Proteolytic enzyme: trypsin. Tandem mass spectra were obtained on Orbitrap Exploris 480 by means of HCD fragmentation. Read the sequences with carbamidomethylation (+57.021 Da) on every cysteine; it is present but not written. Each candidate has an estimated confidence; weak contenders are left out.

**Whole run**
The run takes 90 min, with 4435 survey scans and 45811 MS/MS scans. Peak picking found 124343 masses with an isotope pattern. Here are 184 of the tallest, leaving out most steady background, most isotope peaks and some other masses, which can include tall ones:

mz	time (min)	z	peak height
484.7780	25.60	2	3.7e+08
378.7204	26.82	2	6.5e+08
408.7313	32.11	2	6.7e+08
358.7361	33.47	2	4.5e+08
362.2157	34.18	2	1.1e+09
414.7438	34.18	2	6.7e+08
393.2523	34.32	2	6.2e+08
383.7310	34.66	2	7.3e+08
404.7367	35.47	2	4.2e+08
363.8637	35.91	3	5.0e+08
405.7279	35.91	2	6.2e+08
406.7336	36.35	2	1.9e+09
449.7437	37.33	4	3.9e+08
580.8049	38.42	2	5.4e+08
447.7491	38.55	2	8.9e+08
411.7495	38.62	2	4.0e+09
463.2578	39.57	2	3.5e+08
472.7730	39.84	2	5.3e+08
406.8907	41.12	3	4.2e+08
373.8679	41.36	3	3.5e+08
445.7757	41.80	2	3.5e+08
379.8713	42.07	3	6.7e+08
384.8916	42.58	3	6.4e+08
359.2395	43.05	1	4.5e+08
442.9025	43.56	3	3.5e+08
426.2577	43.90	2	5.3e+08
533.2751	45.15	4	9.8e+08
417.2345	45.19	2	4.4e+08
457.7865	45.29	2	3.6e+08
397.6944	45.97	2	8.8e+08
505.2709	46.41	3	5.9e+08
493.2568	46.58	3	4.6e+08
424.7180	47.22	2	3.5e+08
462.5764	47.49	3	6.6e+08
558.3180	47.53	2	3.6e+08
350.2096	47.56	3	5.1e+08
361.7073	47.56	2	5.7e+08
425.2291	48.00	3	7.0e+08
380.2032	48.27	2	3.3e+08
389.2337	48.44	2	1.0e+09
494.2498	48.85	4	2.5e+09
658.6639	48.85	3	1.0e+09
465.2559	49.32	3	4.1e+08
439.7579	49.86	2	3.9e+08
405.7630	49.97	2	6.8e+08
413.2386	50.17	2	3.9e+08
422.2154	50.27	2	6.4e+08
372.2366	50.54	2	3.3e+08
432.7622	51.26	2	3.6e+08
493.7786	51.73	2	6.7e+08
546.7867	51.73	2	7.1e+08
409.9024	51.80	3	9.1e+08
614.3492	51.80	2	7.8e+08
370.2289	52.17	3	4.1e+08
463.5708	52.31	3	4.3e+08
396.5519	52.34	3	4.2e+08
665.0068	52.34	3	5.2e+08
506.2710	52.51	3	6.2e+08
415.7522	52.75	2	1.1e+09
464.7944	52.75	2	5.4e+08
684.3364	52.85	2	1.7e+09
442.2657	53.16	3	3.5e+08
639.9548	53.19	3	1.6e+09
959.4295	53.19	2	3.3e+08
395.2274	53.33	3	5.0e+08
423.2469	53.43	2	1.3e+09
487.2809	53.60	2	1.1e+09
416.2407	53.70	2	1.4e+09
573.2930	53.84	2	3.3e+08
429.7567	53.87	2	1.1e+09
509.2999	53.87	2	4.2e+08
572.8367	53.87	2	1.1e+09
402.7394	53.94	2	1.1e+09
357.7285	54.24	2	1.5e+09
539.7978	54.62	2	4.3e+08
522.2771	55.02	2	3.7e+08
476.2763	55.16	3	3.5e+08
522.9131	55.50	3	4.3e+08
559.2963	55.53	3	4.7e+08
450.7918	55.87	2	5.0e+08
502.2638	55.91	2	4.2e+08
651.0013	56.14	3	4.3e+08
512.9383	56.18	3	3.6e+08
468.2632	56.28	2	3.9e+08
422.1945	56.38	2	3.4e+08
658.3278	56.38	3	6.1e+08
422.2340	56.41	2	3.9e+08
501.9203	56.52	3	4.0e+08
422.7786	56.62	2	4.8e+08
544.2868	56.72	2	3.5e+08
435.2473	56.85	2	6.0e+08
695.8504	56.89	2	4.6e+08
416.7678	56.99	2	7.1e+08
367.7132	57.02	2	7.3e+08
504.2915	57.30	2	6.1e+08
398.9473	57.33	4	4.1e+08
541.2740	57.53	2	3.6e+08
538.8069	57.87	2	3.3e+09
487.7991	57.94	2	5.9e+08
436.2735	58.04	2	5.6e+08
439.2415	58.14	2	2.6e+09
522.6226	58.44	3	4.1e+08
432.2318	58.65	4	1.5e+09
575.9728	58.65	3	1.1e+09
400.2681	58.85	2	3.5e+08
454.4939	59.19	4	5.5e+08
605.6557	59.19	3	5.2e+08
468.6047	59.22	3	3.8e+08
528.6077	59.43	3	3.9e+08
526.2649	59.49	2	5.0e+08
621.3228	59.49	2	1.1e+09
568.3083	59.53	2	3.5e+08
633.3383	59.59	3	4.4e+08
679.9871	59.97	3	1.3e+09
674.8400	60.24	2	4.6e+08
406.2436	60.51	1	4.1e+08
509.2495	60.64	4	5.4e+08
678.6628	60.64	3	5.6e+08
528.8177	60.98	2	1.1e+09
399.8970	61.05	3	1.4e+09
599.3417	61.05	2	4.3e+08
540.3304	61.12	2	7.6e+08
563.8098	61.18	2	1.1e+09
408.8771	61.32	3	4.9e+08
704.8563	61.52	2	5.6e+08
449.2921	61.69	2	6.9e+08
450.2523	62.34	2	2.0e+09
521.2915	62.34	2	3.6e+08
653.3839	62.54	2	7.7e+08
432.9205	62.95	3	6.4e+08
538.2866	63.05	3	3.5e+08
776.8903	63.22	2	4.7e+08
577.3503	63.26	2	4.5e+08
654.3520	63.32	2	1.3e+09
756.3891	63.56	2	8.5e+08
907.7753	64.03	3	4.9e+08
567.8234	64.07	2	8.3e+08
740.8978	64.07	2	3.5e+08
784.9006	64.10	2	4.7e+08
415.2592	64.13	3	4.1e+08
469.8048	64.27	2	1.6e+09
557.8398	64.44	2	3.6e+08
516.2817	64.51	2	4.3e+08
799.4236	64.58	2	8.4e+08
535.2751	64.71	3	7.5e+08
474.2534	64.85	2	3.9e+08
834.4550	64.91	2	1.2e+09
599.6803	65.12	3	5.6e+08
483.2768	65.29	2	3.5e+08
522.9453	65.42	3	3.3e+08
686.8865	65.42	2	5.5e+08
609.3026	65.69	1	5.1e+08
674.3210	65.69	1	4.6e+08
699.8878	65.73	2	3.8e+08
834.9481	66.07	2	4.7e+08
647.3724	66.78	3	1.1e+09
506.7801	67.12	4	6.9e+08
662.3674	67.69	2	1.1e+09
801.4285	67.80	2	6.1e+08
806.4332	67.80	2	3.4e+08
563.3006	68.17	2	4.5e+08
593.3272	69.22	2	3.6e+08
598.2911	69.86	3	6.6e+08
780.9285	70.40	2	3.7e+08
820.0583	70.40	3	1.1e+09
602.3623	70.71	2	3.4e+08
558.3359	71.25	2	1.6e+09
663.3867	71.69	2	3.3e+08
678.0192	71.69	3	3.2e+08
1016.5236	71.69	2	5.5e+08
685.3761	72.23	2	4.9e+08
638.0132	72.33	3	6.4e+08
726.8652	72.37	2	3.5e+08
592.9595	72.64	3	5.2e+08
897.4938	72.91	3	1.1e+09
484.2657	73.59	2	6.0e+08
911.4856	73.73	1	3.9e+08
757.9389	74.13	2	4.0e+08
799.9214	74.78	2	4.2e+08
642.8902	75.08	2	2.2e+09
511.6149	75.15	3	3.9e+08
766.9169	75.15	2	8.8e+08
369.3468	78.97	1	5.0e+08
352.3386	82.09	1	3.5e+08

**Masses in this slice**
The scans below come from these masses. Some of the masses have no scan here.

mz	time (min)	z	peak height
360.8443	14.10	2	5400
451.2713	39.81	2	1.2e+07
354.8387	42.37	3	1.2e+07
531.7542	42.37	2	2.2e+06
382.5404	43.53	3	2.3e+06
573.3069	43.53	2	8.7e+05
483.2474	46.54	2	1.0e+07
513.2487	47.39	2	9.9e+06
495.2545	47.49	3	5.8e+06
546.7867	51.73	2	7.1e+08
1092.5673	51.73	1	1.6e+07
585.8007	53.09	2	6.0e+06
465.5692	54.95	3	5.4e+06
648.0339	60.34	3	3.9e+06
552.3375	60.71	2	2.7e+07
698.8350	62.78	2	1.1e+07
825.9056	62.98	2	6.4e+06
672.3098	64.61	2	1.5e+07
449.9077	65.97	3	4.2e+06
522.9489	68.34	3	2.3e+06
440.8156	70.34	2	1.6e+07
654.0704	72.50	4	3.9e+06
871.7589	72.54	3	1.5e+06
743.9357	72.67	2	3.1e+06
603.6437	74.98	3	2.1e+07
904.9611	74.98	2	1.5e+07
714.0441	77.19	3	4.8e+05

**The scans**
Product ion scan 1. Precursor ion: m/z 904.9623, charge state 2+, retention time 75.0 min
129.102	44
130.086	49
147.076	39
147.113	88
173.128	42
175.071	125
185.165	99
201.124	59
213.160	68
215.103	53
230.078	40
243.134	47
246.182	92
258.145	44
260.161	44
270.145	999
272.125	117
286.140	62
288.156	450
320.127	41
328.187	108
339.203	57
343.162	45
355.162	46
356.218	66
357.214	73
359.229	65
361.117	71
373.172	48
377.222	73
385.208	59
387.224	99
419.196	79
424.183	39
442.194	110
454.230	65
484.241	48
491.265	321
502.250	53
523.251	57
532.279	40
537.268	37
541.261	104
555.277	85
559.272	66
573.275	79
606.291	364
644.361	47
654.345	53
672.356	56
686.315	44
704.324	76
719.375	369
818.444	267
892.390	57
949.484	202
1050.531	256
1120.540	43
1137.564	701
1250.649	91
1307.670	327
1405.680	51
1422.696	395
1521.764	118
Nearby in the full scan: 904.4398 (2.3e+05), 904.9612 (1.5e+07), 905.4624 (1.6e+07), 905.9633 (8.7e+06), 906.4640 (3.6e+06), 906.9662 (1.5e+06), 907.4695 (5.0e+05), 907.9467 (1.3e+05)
Putative peptide: SSIVDGLSTMVIDNMVK (99%)
Peak labels:
m/z 129.102: y1-18
m/z 130.086: y1-17
m/z 147.076: a2
m/z 147.113: y1
m/z 173.128: int SI-28
m/z 175.071: b2
m/z 185.165: int IV-28
m/z 201.124: int SI
m/z 213.160: int IV
m/z 215.103: int VD
m/z 230.078: int DN
m/z 246.182: y2
m/z 258.145: int GLS
m/z 260.161: a3
m/z 270.145: b3-18
m/z 272.125: int VDG
m/z 286.140: int DGL
m/z 288.156: b3
m/z 320.127: int STM
m/z 328.187: int IVD
m/z 343.162: int IDN
m/z 359.229: a4
m/z 361.117: int DNM
m/z 373.172: int DGLS
m/z 377.222: y3
m/z 385.208: int IVDG
m/z 387.224: b4
m/z 419.196: int STMV
m/z 484.241: b5-18
m/z 491.265: y4
m/z 502.250: b5
m/z 541.261: b6-18
m/z 559.272: b6
m/z 606.291: y5
m/z 644.361: a7
m/z 672.356: b7
m/z 719.375: y6
m/z 818.444: y7
m/z 949.484: y8
m/z 1050.531: y9
m/z 1120.540: y10-17
m/z 1137.564: y10
m/z 1250.649: y11
m/z 1307.670: y12
m/z 1405.680: y13-17
m/z 1422.696: y13
m/z 1521.764: y14

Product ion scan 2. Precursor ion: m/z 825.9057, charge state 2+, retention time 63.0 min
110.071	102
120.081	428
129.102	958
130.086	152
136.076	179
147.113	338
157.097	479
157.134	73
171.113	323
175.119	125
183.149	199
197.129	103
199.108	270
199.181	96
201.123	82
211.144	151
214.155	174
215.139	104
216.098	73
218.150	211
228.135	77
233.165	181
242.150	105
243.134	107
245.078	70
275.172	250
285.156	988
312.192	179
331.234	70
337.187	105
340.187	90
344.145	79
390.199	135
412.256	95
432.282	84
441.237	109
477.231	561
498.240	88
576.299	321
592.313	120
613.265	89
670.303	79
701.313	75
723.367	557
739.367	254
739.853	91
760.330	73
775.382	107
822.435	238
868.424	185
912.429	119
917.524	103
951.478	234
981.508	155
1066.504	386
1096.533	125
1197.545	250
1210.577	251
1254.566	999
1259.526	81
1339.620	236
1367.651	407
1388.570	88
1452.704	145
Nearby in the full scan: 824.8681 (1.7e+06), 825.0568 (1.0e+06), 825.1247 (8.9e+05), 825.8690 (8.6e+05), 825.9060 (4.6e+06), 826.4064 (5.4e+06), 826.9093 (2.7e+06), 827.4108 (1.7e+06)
Putative peptide: TPLENDLEFCTLAK (99%)
Peak labels:
m/z 120.081: F immonium
m/z 129.102: y1-18
m/z 130.086: y1-17
m/z 147.113: y1
m/z 171.113: a2
m/z 199.108: b2
m/z 201.123: y2-17
m/z 218.150: y2
m/z 312.192: b3
m/z 331.234: y3
m/z 340.187: int PLE
m/z 432.282: y4
m/z 441.237: b4
m/z 592.313: y5
m/z 670.303: b6
m/z 775.382: y13^2
m/z 868.424: y7
m/z 912.429: b8
m/z 981.508: y8
m/z 1096.533: y9
m/z 1210.577: y10
m/z 1339.620: y11
m/z 1452.704: y12
Probable co-eluting peptide: GVQLGMDEVFVSDGAK (2+), giving b2 157.097, y3 275.172, b3 285.156, y4 390.199, y5 477.231, y6 576.299, y7 723.367, y8 822.435, y9 951.478, y10 1066.504, y11 1197.545, y12 1254.566, y13 1367.651

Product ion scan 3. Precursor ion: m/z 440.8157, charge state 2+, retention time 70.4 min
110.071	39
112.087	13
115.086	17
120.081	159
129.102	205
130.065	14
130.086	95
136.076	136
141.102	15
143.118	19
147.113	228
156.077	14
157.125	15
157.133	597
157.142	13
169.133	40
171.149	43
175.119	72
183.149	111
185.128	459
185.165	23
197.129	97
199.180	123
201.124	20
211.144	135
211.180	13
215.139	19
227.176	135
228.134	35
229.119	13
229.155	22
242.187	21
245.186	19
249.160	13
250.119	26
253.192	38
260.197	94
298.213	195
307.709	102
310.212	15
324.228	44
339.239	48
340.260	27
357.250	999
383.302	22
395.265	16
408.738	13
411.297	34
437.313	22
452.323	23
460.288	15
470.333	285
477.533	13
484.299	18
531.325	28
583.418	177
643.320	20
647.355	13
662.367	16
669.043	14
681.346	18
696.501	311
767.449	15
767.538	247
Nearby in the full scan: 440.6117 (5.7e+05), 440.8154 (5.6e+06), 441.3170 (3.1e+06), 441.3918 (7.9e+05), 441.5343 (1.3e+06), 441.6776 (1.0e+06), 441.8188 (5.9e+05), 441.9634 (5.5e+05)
Putative peptide: LALLLPLK (99%)
Peak labels:
m/z 129.102: y1-18
m/z 130.086: y1-17
m/z 147.113: y1
m/z 157.133: a2
m/z 183.149: int LP-28
m/z 185.128: b2
m/z 199.180: int LL-28
m/z 211.144: int LP
m/z 227.176: int LL
m/z 242.187: y2-18
m/z 260.197: y2
m/z 298.213: b3
m/z 324.228: int LLP
m/z 339.239: y3-18
m/z 340.260: int LLL
m/z 357.250: y3
m/z 383.302: a4
m/z 411.297: b4
m/z 437.313: int LLLP
m/z 452.323: y4-18
m/z 470.333: y4
m/z 583.418: y5
m/z 696.501: y6
m/z 767.538: y7

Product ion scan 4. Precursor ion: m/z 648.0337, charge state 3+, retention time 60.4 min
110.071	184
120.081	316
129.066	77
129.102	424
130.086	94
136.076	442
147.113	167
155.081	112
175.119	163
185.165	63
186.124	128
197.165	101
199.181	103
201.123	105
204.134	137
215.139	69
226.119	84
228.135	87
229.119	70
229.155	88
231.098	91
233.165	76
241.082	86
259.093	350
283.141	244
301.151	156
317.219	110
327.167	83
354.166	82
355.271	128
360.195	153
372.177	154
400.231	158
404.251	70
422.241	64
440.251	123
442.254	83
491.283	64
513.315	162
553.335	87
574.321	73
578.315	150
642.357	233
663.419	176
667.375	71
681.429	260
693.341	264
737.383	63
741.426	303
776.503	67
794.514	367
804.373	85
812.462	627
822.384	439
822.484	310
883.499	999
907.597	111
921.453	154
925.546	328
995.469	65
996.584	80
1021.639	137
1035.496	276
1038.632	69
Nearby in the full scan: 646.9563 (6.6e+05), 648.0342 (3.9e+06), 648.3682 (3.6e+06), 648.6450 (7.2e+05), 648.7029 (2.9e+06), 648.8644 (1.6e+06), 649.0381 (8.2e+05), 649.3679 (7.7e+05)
Putative peptide: KILPGATLINVEDSSSLGK (99%)
Peak labels:
m/z 129.102: y1-18
m/z 130.086: y1-17
m/z 147.113: y1
m/z 186.124: y2-18
m/z 204.134: y2
m/z 226.119: int PGA
m/z 317.219: y3
m/z 327.167: int PGAT
m/z 355.271: b3
m/z 404.251: y4
m/z 440.251: int PGATL
m/z 491.283: y5
m/z 553.335: int PGATLI
m/z 578.315: y6
m/z 642.357: precursor-17^3
m/z 663.419: b7-18
m/z 681.429: b7
m/z 693.341: y7
m/z 776.503: b8-18
m/z 794.514: b8
m/z 804.373: y8-18
m/z 822.384: y8
m/z 907.597: b9
m/z 921.453: y9
m/z 1021.639: b10
m/z 1035.496: y10

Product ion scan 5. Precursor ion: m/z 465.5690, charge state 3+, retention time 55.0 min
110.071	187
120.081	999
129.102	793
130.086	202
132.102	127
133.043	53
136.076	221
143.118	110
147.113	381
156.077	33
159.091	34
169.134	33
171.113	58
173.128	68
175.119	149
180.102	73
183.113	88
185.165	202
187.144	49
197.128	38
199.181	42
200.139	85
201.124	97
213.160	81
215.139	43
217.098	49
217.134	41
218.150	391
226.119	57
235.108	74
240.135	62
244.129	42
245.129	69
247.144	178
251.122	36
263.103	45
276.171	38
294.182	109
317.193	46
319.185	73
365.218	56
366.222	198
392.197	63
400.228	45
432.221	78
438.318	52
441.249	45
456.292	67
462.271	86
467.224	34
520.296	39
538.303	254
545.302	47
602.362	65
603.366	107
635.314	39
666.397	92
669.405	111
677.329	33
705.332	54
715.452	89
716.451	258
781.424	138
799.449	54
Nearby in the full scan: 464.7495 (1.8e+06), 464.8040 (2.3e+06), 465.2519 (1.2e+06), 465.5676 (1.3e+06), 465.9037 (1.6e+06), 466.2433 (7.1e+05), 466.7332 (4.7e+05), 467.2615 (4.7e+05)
Putative peptide: KYGIPMCIDAAR (90%)
Peak labels:
m/z 133.043: C(cam) immonium
m/z 136.076: Y immonium
m/z 175.119: y1
m/z 317.193: y3
m/z 432.221: y4
m/z 462.271: b4
m/z 545.302: y5
m/z 705.332: y6

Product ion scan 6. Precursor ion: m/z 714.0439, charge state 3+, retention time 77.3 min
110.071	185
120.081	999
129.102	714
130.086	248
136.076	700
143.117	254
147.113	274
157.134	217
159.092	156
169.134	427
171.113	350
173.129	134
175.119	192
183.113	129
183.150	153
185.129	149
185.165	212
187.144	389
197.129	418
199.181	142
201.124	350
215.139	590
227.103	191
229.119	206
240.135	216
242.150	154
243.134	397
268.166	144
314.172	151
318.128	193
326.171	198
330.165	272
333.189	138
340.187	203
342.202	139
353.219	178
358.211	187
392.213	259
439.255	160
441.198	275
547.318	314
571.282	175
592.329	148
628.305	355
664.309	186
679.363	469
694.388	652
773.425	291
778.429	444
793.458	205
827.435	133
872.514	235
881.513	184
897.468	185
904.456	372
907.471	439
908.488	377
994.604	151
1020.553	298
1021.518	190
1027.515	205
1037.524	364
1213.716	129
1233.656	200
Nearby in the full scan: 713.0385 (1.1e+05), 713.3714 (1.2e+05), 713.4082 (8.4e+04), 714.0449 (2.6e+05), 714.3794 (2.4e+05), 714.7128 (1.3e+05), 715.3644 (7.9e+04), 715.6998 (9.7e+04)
Putative peptide: GTGYFGVPELVIEVSSISTGK (90%)
Peak labels:
m/z 120.081: F immonium
m/z 129.102: y1-18
m/z 130.086: y1-17
m/z 136.076: Y immonium
m/z 147.113: y1
m/z 326.171: int VPE
m/z 340.187: y7^2
m/z 342.202: int ELV
m/z 392.213: y4
m/z 439.255: int VPEL
m/z 592.329: y6
m/z 664.309: b7-18
m/z 679.363: y7
m/z 778.429: y8
m/z 907.471: y9
m/z 1020.553: y10
m/z 1233.656: b12

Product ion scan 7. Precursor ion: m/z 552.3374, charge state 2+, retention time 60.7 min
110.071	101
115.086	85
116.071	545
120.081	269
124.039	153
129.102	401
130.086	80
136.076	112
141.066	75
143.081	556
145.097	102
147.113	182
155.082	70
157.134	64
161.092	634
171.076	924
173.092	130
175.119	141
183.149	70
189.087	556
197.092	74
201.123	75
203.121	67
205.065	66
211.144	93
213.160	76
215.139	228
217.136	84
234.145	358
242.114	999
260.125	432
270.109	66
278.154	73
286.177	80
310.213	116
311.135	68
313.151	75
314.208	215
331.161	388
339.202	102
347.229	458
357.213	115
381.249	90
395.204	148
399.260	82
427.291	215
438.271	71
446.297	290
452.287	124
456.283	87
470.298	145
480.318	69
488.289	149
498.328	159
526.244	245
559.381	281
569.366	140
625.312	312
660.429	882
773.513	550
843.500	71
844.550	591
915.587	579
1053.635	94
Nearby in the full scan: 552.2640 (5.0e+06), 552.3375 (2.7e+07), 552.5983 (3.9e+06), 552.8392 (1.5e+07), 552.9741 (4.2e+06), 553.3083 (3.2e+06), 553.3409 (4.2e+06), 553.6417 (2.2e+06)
Putative peptide: STAAITLVLSK (99%)
Peak labels:
m/z 115.086: int AA-28
m/z 129.102: y1-18
m/z 130.086: y1-17
m/z 143.081: int AA
m/z 145.097: int TA-28
m/z 147.113: y1
m/z 155.082: int TA-18
m/z 161.092: a2
m/z 171.076: b2-18
m/z 173.092: int TA
m/z 189.087: b2
m/z 201.123: int LS
m/z 213.160: int LV
m/z 215.139: int IT
m/z 234.145: y2
m/z 242.114: b3-18
m/z 260.125: b3
m/z 286.177: int AIT
m/z 313.151: b4-18
m/z 314.208: int TLV
m/z 331.161: b4
m/z 347.229: y3
m/z 357.213: int TAAI
m/z 399.260: int AITL
m/z 427.291: int ITLV
m/z 446.297: y4
m/z 559.381: y5
m/z 660.429: y6
m/z 773.513: y7
m/z 844.550: y8
m/z 915.587: y9

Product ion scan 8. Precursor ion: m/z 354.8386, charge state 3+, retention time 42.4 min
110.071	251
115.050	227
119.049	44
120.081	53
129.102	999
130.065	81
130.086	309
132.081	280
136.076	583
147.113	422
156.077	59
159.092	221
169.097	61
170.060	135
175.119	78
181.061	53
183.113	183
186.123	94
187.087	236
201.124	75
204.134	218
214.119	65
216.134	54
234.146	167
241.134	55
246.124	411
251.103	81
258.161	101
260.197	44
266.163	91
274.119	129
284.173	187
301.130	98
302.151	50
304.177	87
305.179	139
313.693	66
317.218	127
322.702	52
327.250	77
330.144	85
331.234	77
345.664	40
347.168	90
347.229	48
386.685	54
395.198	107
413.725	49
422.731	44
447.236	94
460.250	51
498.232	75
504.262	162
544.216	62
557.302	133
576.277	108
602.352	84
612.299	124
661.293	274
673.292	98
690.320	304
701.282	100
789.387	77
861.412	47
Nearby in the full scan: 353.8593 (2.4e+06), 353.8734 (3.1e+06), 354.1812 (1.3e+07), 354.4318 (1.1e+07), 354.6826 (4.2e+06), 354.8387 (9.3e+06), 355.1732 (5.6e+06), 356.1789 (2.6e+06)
Putative peptide: SWVNEYHK (99%)
Peak labels:
m/z 110.071: H immonium
m/z 129.102: y1-18
m/z 130.086: y1-17
m/z 136.076: Y immonium
m/z 147.113: y1
m/z 159.092: W immonium
m/z 246.124: a2
m/z 266.163: y2-18
m/z 274.119: b2
m/z 284.173: y2
m/z 345.664: y5^2
m/z 386.685: y6-17^2
m/z 395.198: y6^2
m/z 447.236: y3
m/z 544.216: int NEYH
m/z 576.277: y4
m/z 673.292: y5-17
m/z 690.320: y5
m/z 789.387: y6

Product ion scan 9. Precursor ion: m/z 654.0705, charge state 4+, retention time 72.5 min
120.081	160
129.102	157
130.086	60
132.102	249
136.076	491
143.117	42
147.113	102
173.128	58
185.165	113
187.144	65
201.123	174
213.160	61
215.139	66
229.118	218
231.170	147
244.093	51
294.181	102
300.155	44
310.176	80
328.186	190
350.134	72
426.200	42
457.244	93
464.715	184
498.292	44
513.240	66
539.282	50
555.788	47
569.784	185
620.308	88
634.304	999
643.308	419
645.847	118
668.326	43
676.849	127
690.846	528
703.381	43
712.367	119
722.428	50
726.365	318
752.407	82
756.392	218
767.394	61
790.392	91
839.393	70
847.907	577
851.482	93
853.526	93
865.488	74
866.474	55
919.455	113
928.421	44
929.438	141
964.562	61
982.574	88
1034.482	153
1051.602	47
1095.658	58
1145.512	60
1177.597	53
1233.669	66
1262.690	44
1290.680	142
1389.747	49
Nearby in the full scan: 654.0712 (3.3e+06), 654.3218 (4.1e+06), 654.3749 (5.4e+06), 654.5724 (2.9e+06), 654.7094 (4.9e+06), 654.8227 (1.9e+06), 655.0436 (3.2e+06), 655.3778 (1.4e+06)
Putative peptide: RGQEEGRDPLELAQDYIGEYFK (99%)
Peak labels:
m/z 120.081: F immonium
m/z 129.102: y1-18
m/z 130.086: y1-17
m/z 136.076: Y immonium
m/z 147.113: y1
m/z 244.093: int QD
m/z 294.181: y2
m/z 300.155: int IGE
m/z 350.134: int GEY
m/z 457.244: y3
m/z 464.715: b8^2
m/z 513.240: b9^2
m/z 569.784: b10^2
m/z 634.304: b11^2
m/z 643.308: y5
m/z 690.846: b12^2
m/z 726.365: b13^2
m/z 756.392: y6
m/z 790.392: b14^2
m/z 839.393: b15-17^2
m/z 847.907: b15^2
m/z 919.455: y7
m/z 928.421: b8
m/z 929.438: b16^2
m/z 1034.482: y8
m/z 1145.512: y9-17

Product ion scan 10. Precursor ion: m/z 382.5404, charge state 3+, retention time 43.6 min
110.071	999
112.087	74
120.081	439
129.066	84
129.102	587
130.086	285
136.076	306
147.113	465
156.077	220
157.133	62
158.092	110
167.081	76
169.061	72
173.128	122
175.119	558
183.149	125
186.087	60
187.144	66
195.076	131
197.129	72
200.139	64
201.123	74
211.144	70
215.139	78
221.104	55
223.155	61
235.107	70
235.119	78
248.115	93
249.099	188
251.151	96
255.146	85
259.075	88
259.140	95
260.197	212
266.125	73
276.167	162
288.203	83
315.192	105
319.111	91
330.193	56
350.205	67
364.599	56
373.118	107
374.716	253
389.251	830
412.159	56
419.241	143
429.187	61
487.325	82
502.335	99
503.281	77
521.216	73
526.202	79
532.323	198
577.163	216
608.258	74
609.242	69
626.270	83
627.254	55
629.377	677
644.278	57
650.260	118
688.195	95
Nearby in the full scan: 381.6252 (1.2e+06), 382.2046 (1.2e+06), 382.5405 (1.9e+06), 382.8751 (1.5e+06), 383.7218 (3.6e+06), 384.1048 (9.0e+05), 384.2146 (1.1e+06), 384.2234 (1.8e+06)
Putative peptide: QHYNTILTR (99%)
Peak labels:
m/z 110.071: H immonium
m/z 112.087: R-17 immonium
m/z 136.076: Y immonium
m/z 158.092: y1-17
m/z 175.119: y1
m/z 248.115: b2-18
m/z 249.099: b2-17
m/z 259.140: y2-17
m/z 266.125: b2
m/z 276.167: y2
m/z 389.251: y3
m/z 412.159: b3-17
m/z 429.187: b3
m/z 502.335: y4
m/z 526.202: b4-17
m/z 626.270: b5-18
m/z 627.254: b5-17
m/z 644.278: b5

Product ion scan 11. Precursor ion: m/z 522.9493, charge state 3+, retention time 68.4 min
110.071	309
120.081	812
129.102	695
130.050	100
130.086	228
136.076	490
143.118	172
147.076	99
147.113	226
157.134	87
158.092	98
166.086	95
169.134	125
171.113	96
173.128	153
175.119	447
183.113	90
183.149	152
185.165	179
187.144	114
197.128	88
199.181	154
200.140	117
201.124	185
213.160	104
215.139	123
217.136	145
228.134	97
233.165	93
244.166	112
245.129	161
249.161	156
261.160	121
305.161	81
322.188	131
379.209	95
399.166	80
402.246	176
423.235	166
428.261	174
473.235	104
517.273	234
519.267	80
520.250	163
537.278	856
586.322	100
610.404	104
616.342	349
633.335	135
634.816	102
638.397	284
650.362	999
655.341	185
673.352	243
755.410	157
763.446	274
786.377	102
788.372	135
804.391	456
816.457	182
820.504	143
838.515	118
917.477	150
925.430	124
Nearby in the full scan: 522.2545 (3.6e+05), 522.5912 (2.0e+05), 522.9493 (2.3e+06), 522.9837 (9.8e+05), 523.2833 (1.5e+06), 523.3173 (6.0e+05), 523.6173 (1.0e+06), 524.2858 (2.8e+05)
Putative peptide: KTNELSMILNTFR (99%)
Peak labels:
m/z 120.081: F immonium
m/z 158.092: y1-17
m/z 173.128: int LS-28
m/z 175.119: y1
m/z 183.113: int LS-18
m/z 200.140: int LN-28
m/z 201.124: int LS
m/z 228.134: int LN
m/z 305.161: y2-17
m/z 322.188: y2
m/z 423.235: y3
m/z 473.235: b4
m/z 517.273: precursor-17^3
m/z 519.267: y4-18
m/z 520.250: y4-17
m/z 537.278: y4
m/z 586.322: b5
m/z 633.335: y5-17
m/z 650.362: y5
m/z 655.341: b6-18
m/z 673.352: b6
m/z 763.446: y6
m/z 786.377: b7-18
m/z 804.391: b7
m/z 917.477: b8

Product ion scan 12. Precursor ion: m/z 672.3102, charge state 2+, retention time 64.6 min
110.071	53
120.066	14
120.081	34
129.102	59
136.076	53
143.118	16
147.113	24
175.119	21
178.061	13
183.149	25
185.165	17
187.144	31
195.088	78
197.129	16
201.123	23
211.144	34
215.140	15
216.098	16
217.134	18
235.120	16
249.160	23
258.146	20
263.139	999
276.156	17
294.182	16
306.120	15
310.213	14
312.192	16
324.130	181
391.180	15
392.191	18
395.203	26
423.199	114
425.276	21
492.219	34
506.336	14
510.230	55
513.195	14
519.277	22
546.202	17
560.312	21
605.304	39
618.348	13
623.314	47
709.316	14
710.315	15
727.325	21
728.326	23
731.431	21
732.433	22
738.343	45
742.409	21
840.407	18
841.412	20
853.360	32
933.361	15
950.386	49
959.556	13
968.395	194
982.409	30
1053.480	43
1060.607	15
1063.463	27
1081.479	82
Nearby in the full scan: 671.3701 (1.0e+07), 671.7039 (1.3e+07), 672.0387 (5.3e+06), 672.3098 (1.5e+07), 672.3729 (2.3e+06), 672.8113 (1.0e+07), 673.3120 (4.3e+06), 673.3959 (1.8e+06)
Putative peptide: GHEVSLDDDIPF (99%)
Peak labels:
m/z 110.071: H immonium
m/z 120.081: F immonium
m/z 183.149: int IP-28
m/z 195.088: b2
m/z 201.123: int SL
m/z 211.144: int IP
m/z 263.139: y2
m/z 306.120: b3-18
m/z 324.130: b3
m/z 395.203: a4
m/z 423.199: b4
m/z 492.219: b5-18
m/z 510.230: b5
m/z 605.304: b6-18
m/z 623.314: b6
m/z 738.343: b7
m/z 853.360: b8
m/z 950.386: b9-18
m/z 968.395: b9
m/z 1053.480: a10
m/z 1063.463: b10-18
m/z 1081.479: b10

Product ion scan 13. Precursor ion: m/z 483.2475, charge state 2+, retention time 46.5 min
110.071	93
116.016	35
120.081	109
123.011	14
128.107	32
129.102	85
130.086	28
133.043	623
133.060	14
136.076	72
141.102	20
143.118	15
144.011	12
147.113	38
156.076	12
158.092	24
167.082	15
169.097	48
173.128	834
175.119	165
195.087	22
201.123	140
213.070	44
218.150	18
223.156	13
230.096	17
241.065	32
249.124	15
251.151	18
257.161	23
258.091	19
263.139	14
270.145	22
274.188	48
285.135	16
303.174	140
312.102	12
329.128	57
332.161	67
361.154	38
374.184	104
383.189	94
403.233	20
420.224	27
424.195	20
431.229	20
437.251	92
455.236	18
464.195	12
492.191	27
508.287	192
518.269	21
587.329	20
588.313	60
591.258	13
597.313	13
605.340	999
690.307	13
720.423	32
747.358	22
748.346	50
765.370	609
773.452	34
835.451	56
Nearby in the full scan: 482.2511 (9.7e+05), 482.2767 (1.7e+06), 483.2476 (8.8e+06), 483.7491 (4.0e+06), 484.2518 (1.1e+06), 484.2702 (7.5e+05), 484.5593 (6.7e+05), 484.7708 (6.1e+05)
Putative peptide: SICPAYVR (99%)
Peak labels:
m/z 133.043: C(cam) immonium
m/z 136.076: Y immonium
m/z 141.102: int PA-28
m/z 158.092: y1-17
m/z 169.097: int PA
m/z 173.128: a2
m/z 175.119: y1
m/z 201.123: b2
m/z 230.096: int CP-28
m/z 257.161: y2-17
m/z 258.091: int CP
m/z 263.139: int YV
m/z 274.188: y2
m/z 303.174: y5^2
m/z 329.128: int CPA
m/z 332.161: int PAY
m/z 361.154: b3
m/z 383.189: y6^2
m/z 420.224: y3-17
m/z 431.229: int PAYV
m/z 437.251: y3
m/z 492.191: int CPAY
m/z 508.287: y4
m/z 588.313: y5-17
m/z 605.340: y5
m/z 748.346: y6-17
m/z 765.370: y6

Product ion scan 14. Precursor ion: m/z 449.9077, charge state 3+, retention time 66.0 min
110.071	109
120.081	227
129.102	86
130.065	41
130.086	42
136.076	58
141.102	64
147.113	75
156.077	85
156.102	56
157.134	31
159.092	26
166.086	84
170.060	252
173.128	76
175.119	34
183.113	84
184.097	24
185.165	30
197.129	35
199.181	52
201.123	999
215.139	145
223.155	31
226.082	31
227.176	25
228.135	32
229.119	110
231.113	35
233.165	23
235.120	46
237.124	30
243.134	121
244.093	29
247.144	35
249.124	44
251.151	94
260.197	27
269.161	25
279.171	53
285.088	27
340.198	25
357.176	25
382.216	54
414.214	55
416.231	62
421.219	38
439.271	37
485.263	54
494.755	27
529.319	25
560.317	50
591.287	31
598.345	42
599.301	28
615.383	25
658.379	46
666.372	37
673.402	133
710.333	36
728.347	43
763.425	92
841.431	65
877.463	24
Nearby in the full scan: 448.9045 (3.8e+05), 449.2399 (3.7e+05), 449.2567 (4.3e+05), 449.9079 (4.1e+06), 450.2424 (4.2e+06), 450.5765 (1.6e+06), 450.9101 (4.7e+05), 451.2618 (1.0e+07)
Putative peptide: DLLENPHIHIF (99%)
Peak labels:
m/z 110.071: H immonium
m/z 120.081: F immonium
m/z 166.086: y1
m/z 199.181: int LL-28
m/z 201.123: a2
m/z 215.139: int LE-28
m/z 223.155: int HI-28
m/z 226.082: int EN-18
m/z 227.176: int LL
m/z 229.119: b2
m/z 235.120: int PH
m/z 243.134: int LE
m/z 244.093: int EN
m/z 251.151: int HI
m/z 279.171: y2
m/z 357.176: int LEN
m/z 382.216: y6^2
m/z 416.231: y3
m/z 485.263: int PHIH
m/z 494.755: y8-18^2
m/z 529.319: y4
m/z 598.345: int PHIHI
m/z 666.372: y5
m/z 763.425: y6
m/z 877.463: y7

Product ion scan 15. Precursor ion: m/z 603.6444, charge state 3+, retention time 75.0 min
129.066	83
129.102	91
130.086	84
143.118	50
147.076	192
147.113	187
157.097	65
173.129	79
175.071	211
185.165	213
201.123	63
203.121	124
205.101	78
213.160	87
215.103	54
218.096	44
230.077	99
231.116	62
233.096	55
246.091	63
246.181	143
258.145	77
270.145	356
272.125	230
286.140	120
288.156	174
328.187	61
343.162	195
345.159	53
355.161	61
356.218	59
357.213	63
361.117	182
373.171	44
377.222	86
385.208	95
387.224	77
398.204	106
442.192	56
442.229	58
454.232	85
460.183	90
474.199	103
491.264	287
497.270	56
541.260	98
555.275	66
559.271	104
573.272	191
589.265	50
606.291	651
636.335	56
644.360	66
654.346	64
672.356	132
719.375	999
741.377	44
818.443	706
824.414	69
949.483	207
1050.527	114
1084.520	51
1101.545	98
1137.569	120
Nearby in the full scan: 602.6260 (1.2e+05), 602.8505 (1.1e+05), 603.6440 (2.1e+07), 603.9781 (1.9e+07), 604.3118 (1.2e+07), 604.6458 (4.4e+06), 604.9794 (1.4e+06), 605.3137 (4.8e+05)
The same neutral mass as scan 1, in a different charge state and at about the same time. The peaks in common include scan 1's y3, y4, y5, y6, y7, y8, y9 and y10.
Putative peptide: SSIVDGLSTMVIDNMVK (99%)
Peak labels:
m/z 129.102: y1-18
m/z 130.086: y1-17
m/z 147.076: a2
m/z 147.113: y1
m/z 173.129: int SI-28
m/z 175.071: b2
m/z 185.165: int IV-28
m/z 201.123: int SI
m/z 203.121: int MV-28
m/z 205.101: int TM-28
m/z 213.160: int IV
m/z 215.103: int VD
m/z 218.096: int NM-28
m/z 230.077: int DN
m/z 231.116: int MV
m/z 233.096: int TM
m/z 246.091: int NM
m/z 246.181: y2
m/z 258.145: int GLS
m/z 270.145: b3-18
m/z 272.125: int VDG
m/z 286.140: int DGL
m/z 288.156: b3
m/z 328.187: int IVD
m/z 343.162: int IDN
m/z 345.159: int NMV
m/z 361.117: int DNM
m/z 373.171: int DGLS
m/z 377.222: y3
m/z 385.208: int IVDG
m/z 387.224: b4
m/z 442.229: int VIDN
m/z 460.183: int DNMV
m/z 474.199: int IDNM
m/z 491.264: y4
m/z 541.260: b6-18
m/z 559.271: b6
m/z 589.265: y5-17
m/z 606.291: y5
m/z 644.360: a7
m/z 672.356: b7
m/z 719.375: y6
m/z 741.377: b8-18
m/z 818.443: y7
m/z 949.483: y8
m/z 1050.527: y9
m/z 1137.569: y10

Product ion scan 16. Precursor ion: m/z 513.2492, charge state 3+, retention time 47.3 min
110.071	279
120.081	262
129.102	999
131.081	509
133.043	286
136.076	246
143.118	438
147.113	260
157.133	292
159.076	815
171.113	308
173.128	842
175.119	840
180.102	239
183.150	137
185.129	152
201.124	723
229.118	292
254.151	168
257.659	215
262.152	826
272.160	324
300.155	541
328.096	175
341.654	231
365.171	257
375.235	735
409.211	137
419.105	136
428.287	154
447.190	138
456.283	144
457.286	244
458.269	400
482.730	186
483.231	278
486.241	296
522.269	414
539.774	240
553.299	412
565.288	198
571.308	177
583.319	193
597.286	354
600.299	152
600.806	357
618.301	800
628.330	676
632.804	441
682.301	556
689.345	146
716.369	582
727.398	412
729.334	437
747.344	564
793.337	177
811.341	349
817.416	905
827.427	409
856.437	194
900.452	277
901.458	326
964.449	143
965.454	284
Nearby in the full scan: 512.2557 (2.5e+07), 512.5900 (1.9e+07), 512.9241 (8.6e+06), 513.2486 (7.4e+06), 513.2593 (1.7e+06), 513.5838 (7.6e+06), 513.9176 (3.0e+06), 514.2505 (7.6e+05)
Putative peptide: no reliable match
Seems to contain ions of: TGLADLM[+15.9949]TSDGPGKR (3+), giving b2 159.076, y1 175.119, b3 272.160, y4 457.286, b6 571.308, y7 716.369, y8 817.416, y9 964.449

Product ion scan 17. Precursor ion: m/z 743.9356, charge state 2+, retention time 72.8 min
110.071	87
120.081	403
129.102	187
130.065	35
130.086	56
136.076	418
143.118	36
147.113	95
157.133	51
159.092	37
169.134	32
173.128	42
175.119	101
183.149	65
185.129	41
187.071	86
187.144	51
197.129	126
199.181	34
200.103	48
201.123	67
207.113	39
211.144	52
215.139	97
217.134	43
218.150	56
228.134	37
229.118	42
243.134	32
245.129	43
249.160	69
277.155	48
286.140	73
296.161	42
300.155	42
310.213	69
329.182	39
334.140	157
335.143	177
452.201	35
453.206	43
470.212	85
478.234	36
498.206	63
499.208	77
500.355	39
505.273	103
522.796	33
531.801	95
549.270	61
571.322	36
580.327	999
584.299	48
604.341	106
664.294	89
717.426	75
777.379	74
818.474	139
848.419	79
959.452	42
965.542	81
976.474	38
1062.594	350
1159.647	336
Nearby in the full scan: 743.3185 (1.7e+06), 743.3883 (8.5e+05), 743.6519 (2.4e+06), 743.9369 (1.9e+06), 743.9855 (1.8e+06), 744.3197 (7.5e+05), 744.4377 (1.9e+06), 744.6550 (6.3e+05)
Putative peptide: LTLPPFTLVGATTR (99%)
Peak labels:
m/z 120.081: F immonium
m/z 175.119: y1
m/z 183.149: int LP-28
m/z 187.144: a2
m/z 197.129: b2-18
m/z 211.144: int LP
m/z 215.139: b2
m/z 217.134: int PF-28
m/z 228.134: int VGA
m/z 245.129: int PF
m/z 310.213: b3-18
m/z 329.182: int VGAT
m/z 505.273: y5
m/z 522.796: y10-18^2
m/z 531.801: y10^2
m/z 571.322: y11-18^2
m/z 580.327: y11^2
m/z 604.341: y6
m/z 717.426: y7
m/z 818.474: y8
m/z 965.542: y9
m/z 1062.594: y10
m/z 1159.647: y11

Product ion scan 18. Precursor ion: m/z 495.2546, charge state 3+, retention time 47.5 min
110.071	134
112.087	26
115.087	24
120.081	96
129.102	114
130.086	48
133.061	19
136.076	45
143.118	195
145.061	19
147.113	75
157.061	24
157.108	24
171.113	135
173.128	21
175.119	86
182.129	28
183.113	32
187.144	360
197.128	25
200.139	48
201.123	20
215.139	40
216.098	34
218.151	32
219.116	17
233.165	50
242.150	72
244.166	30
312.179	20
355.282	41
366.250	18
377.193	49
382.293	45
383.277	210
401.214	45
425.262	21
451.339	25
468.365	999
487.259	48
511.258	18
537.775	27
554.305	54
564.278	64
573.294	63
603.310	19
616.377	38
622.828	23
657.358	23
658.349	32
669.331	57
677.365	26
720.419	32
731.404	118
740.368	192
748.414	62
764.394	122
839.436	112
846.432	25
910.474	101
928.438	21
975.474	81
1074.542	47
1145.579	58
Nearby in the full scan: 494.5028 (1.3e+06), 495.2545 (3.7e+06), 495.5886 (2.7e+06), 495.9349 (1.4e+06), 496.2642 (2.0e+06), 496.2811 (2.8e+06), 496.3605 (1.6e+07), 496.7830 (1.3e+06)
Putative peptide: TIGSSQAVADELHR (99%)
Peak labels:
m/z 110.071: H immonium
m/z 112.087: R-17 immonium
m/z 157.108: y1-18
m/z 175.119: y1
m/z 187.144: a2
m/z 197.128: b2-18
m/z 215.139: b2
m/z 242.150: int AVA
m/z 244.166: a3
m/z 312.179: y2
m/z 425.262: y3
m/z 511.258: y9-17^2
m/z 554.305: y4
m/z 669.331: y5
m/z 740.368: y6
m/z 839.436: y7
m/z 910.474: y8

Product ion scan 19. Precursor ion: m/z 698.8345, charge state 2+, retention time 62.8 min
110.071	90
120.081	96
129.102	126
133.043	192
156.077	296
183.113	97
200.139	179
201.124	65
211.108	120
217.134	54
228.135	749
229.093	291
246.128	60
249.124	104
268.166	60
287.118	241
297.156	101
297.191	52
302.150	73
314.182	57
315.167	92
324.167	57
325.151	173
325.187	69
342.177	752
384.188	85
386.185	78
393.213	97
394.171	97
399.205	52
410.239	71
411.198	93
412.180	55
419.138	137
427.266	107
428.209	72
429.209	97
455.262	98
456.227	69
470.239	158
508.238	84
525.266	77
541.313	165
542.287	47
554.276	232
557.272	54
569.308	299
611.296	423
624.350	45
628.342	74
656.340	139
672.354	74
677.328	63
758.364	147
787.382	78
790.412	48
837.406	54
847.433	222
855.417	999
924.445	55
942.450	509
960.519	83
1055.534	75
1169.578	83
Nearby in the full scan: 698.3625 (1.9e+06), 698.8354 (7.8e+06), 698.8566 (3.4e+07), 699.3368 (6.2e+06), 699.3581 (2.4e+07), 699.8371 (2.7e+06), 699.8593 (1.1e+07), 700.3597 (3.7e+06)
Putative peptide: EFCLGLEQAMAK (90%)
Peak labels:
m/z 120.081: F immonium
m/z 129.102: y1-18
m/z 133.043: C(cam) immonium
m/z 200.139: y2-18
m/z 201.124: y2-17
m/z 249.124: a2
m/z 419.138: b3-18
m/z 677.328: y6
m/z 790.412: y7
m/z 847.433: y8
m/z 960.519: y9

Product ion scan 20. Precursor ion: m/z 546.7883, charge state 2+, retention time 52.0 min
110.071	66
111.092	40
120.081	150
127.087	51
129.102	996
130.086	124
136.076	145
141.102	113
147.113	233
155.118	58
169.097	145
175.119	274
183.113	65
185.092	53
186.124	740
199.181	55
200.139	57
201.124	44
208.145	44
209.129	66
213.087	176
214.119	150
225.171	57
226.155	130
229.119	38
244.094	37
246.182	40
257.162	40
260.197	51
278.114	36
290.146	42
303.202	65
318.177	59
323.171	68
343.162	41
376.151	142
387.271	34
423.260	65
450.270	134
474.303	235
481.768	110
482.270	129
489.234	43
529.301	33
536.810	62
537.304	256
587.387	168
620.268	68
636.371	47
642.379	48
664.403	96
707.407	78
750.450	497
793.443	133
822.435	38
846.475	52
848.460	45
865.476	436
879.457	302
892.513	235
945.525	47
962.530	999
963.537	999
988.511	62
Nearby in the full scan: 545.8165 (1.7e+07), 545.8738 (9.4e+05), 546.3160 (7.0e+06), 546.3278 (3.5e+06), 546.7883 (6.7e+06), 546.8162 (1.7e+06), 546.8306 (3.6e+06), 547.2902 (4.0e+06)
Putative peptide: NVGDAVNYIK (99%)
Peak labels:
m/z 129.102: y1-18
m/z 130.086: y1-17
m/z 136.076: Y immonium
m/z 147.113: y1
m/z 186.124: a2
m/z 214.119: b2
m/z 244.094: int GDA
m/z 260.197: y2
m/z 343.162: int VGDA
m/z 423.260: y3
m/z 537.304: y4
m/z 636.371: y5
m/z 707.407: y6
m/z 822.435: y7
m/z 879.457: y8
Probable co-eluting peptide: KPDYISLVR (2+), giving y1 175.119, b2 226.155, y3 387.271, y4 474.303, y5 587.387, y6 750.450, y7 865.476, y8 962.530

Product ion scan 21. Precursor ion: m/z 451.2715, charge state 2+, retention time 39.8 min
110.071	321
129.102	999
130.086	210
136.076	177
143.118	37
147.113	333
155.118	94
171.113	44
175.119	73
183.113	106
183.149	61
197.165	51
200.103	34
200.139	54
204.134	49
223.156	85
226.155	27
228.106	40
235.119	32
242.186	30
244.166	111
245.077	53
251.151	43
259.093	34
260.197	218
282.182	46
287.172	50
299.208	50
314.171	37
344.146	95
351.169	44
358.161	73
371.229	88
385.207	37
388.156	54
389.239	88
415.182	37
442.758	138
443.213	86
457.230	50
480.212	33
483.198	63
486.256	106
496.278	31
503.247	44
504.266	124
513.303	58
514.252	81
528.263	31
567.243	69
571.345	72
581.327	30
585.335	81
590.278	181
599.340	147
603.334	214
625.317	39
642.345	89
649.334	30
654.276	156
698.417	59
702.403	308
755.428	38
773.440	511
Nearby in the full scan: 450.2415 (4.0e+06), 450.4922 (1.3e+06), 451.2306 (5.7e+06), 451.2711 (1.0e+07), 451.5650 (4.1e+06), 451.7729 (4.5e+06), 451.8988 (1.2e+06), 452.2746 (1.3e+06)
Putative peptide: KAVVDELK (99%)
Peak labels:
m/z 129.102: y1-18
m/z 130.086: y1-17
m/z 143.118: int AV-28
m/z 147.113: y1
m/z 171.113: int AV
m/z 183.113: b2-17
m/z 200.139: b2
m/z 242.186: y2-18
m/z 245.077: int DE
m/z 260.197: y2
m/z 282.182: b3-17
m/z 299.208: b3
m/z 314.171: int VVD
m/z 344.146: int VDE
m/z 358.161: int DEL
m/z 371.229: y3-18
m/z 385.207: int AVVD
m/z 389.239: y3
m/z 442.758: precursor-17^2
m/z 443.213: int VVDE
m/z 457.230: int VDEL
m/z 486.256: y4-18
m/z 496.278: b5-17
m/z 504.266: y4
m/z 513.303: b5
m/z 603.334: y5
m/z 625.317: b6-17
m/z 642.345: b6
m/z 702.403: y6
m/z 755.428: b7
m/z 773.440: y7

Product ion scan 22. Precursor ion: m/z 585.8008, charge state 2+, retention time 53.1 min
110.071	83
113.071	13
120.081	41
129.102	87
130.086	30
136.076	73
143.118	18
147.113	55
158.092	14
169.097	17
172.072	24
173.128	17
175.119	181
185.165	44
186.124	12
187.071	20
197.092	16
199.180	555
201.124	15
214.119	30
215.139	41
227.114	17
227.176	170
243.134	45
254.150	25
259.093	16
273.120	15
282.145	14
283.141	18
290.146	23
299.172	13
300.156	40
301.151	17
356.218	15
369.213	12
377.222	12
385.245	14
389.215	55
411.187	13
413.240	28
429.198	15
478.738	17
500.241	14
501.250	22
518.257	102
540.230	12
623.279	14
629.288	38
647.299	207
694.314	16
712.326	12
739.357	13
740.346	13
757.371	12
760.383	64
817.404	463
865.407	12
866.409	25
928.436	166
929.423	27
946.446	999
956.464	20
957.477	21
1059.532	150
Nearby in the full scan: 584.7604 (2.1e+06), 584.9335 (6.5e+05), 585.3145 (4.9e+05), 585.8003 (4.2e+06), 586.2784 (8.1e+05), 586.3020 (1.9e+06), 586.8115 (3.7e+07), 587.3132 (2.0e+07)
Putative peptide: VNSIQQHMTL (70%)
Peak labels:
m/z 110.071: H immonium
m/z 186.124: a2
m/z 197.092: b2-17
m/z 214.119: b2
m/z 215.139: y2-18
m/z 283.141: b3-18
m/z 301.151: b3
m/z 501.250: y4
m/z 739.357: y6-18
m/z 740.346: y6-17
m/z 757.371: y6
m/z 957.477: y8

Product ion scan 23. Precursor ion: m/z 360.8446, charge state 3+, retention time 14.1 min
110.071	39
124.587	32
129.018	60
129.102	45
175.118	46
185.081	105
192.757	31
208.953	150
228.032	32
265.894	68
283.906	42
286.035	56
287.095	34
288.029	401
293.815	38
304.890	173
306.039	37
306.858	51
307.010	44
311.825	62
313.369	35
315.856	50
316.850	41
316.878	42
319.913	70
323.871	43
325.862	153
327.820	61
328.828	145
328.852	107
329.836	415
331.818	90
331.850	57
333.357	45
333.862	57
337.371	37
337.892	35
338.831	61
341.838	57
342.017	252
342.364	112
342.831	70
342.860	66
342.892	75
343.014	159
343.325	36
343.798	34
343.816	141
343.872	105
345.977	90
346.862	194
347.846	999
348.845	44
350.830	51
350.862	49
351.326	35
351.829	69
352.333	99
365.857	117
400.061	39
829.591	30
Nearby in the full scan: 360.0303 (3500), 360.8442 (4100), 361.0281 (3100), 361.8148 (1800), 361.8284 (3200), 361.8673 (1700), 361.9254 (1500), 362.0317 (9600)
Putative peptide: not identified

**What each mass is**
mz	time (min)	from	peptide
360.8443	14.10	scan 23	unknown
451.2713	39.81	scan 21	KAVVDELK
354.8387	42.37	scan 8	SWVNEYHK
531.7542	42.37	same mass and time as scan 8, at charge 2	SWVNEYHK
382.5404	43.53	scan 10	QHYNTILTR
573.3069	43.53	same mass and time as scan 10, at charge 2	QHYNTILTR
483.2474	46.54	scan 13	SICPAYVR
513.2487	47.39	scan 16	unknown
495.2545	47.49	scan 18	TIGSSQAVADELHR
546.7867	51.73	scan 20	NVGDAVNYIK
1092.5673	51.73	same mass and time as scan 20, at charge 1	NVGDAVNYIK
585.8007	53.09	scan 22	VNSIQQHMTL (uncertain)
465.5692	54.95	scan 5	KYGIPMCIDAAR
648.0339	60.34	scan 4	KILPGATLINVEDSSSLGK
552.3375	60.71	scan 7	STAAITLVLSK
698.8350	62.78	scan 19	EFCLGLEQAMAK
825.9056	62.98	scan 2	TPLENDLEFCTLAK
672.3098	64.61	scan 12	GHEVSLDDDIPF
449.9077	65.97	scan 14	DLLENPHIHIF
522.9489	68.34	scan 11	KTNELSMILNTFR
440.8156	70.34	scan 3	LALLLPLK
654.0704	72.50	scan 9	RGQEEGRDPLELAQDYIGEYFK
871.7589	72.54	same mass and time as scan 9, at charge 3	RGQEEGRDPLELAQDYIGEYFK
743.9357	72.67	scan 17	LTLPPFTLVGATTR
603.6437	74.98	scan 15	SSIVDGLSTMVIDNMVK
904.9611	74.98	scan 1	SSIVDGLSTMVIDNMVK
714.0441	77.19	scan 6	GTGYFGVPELVIEVSSISTGK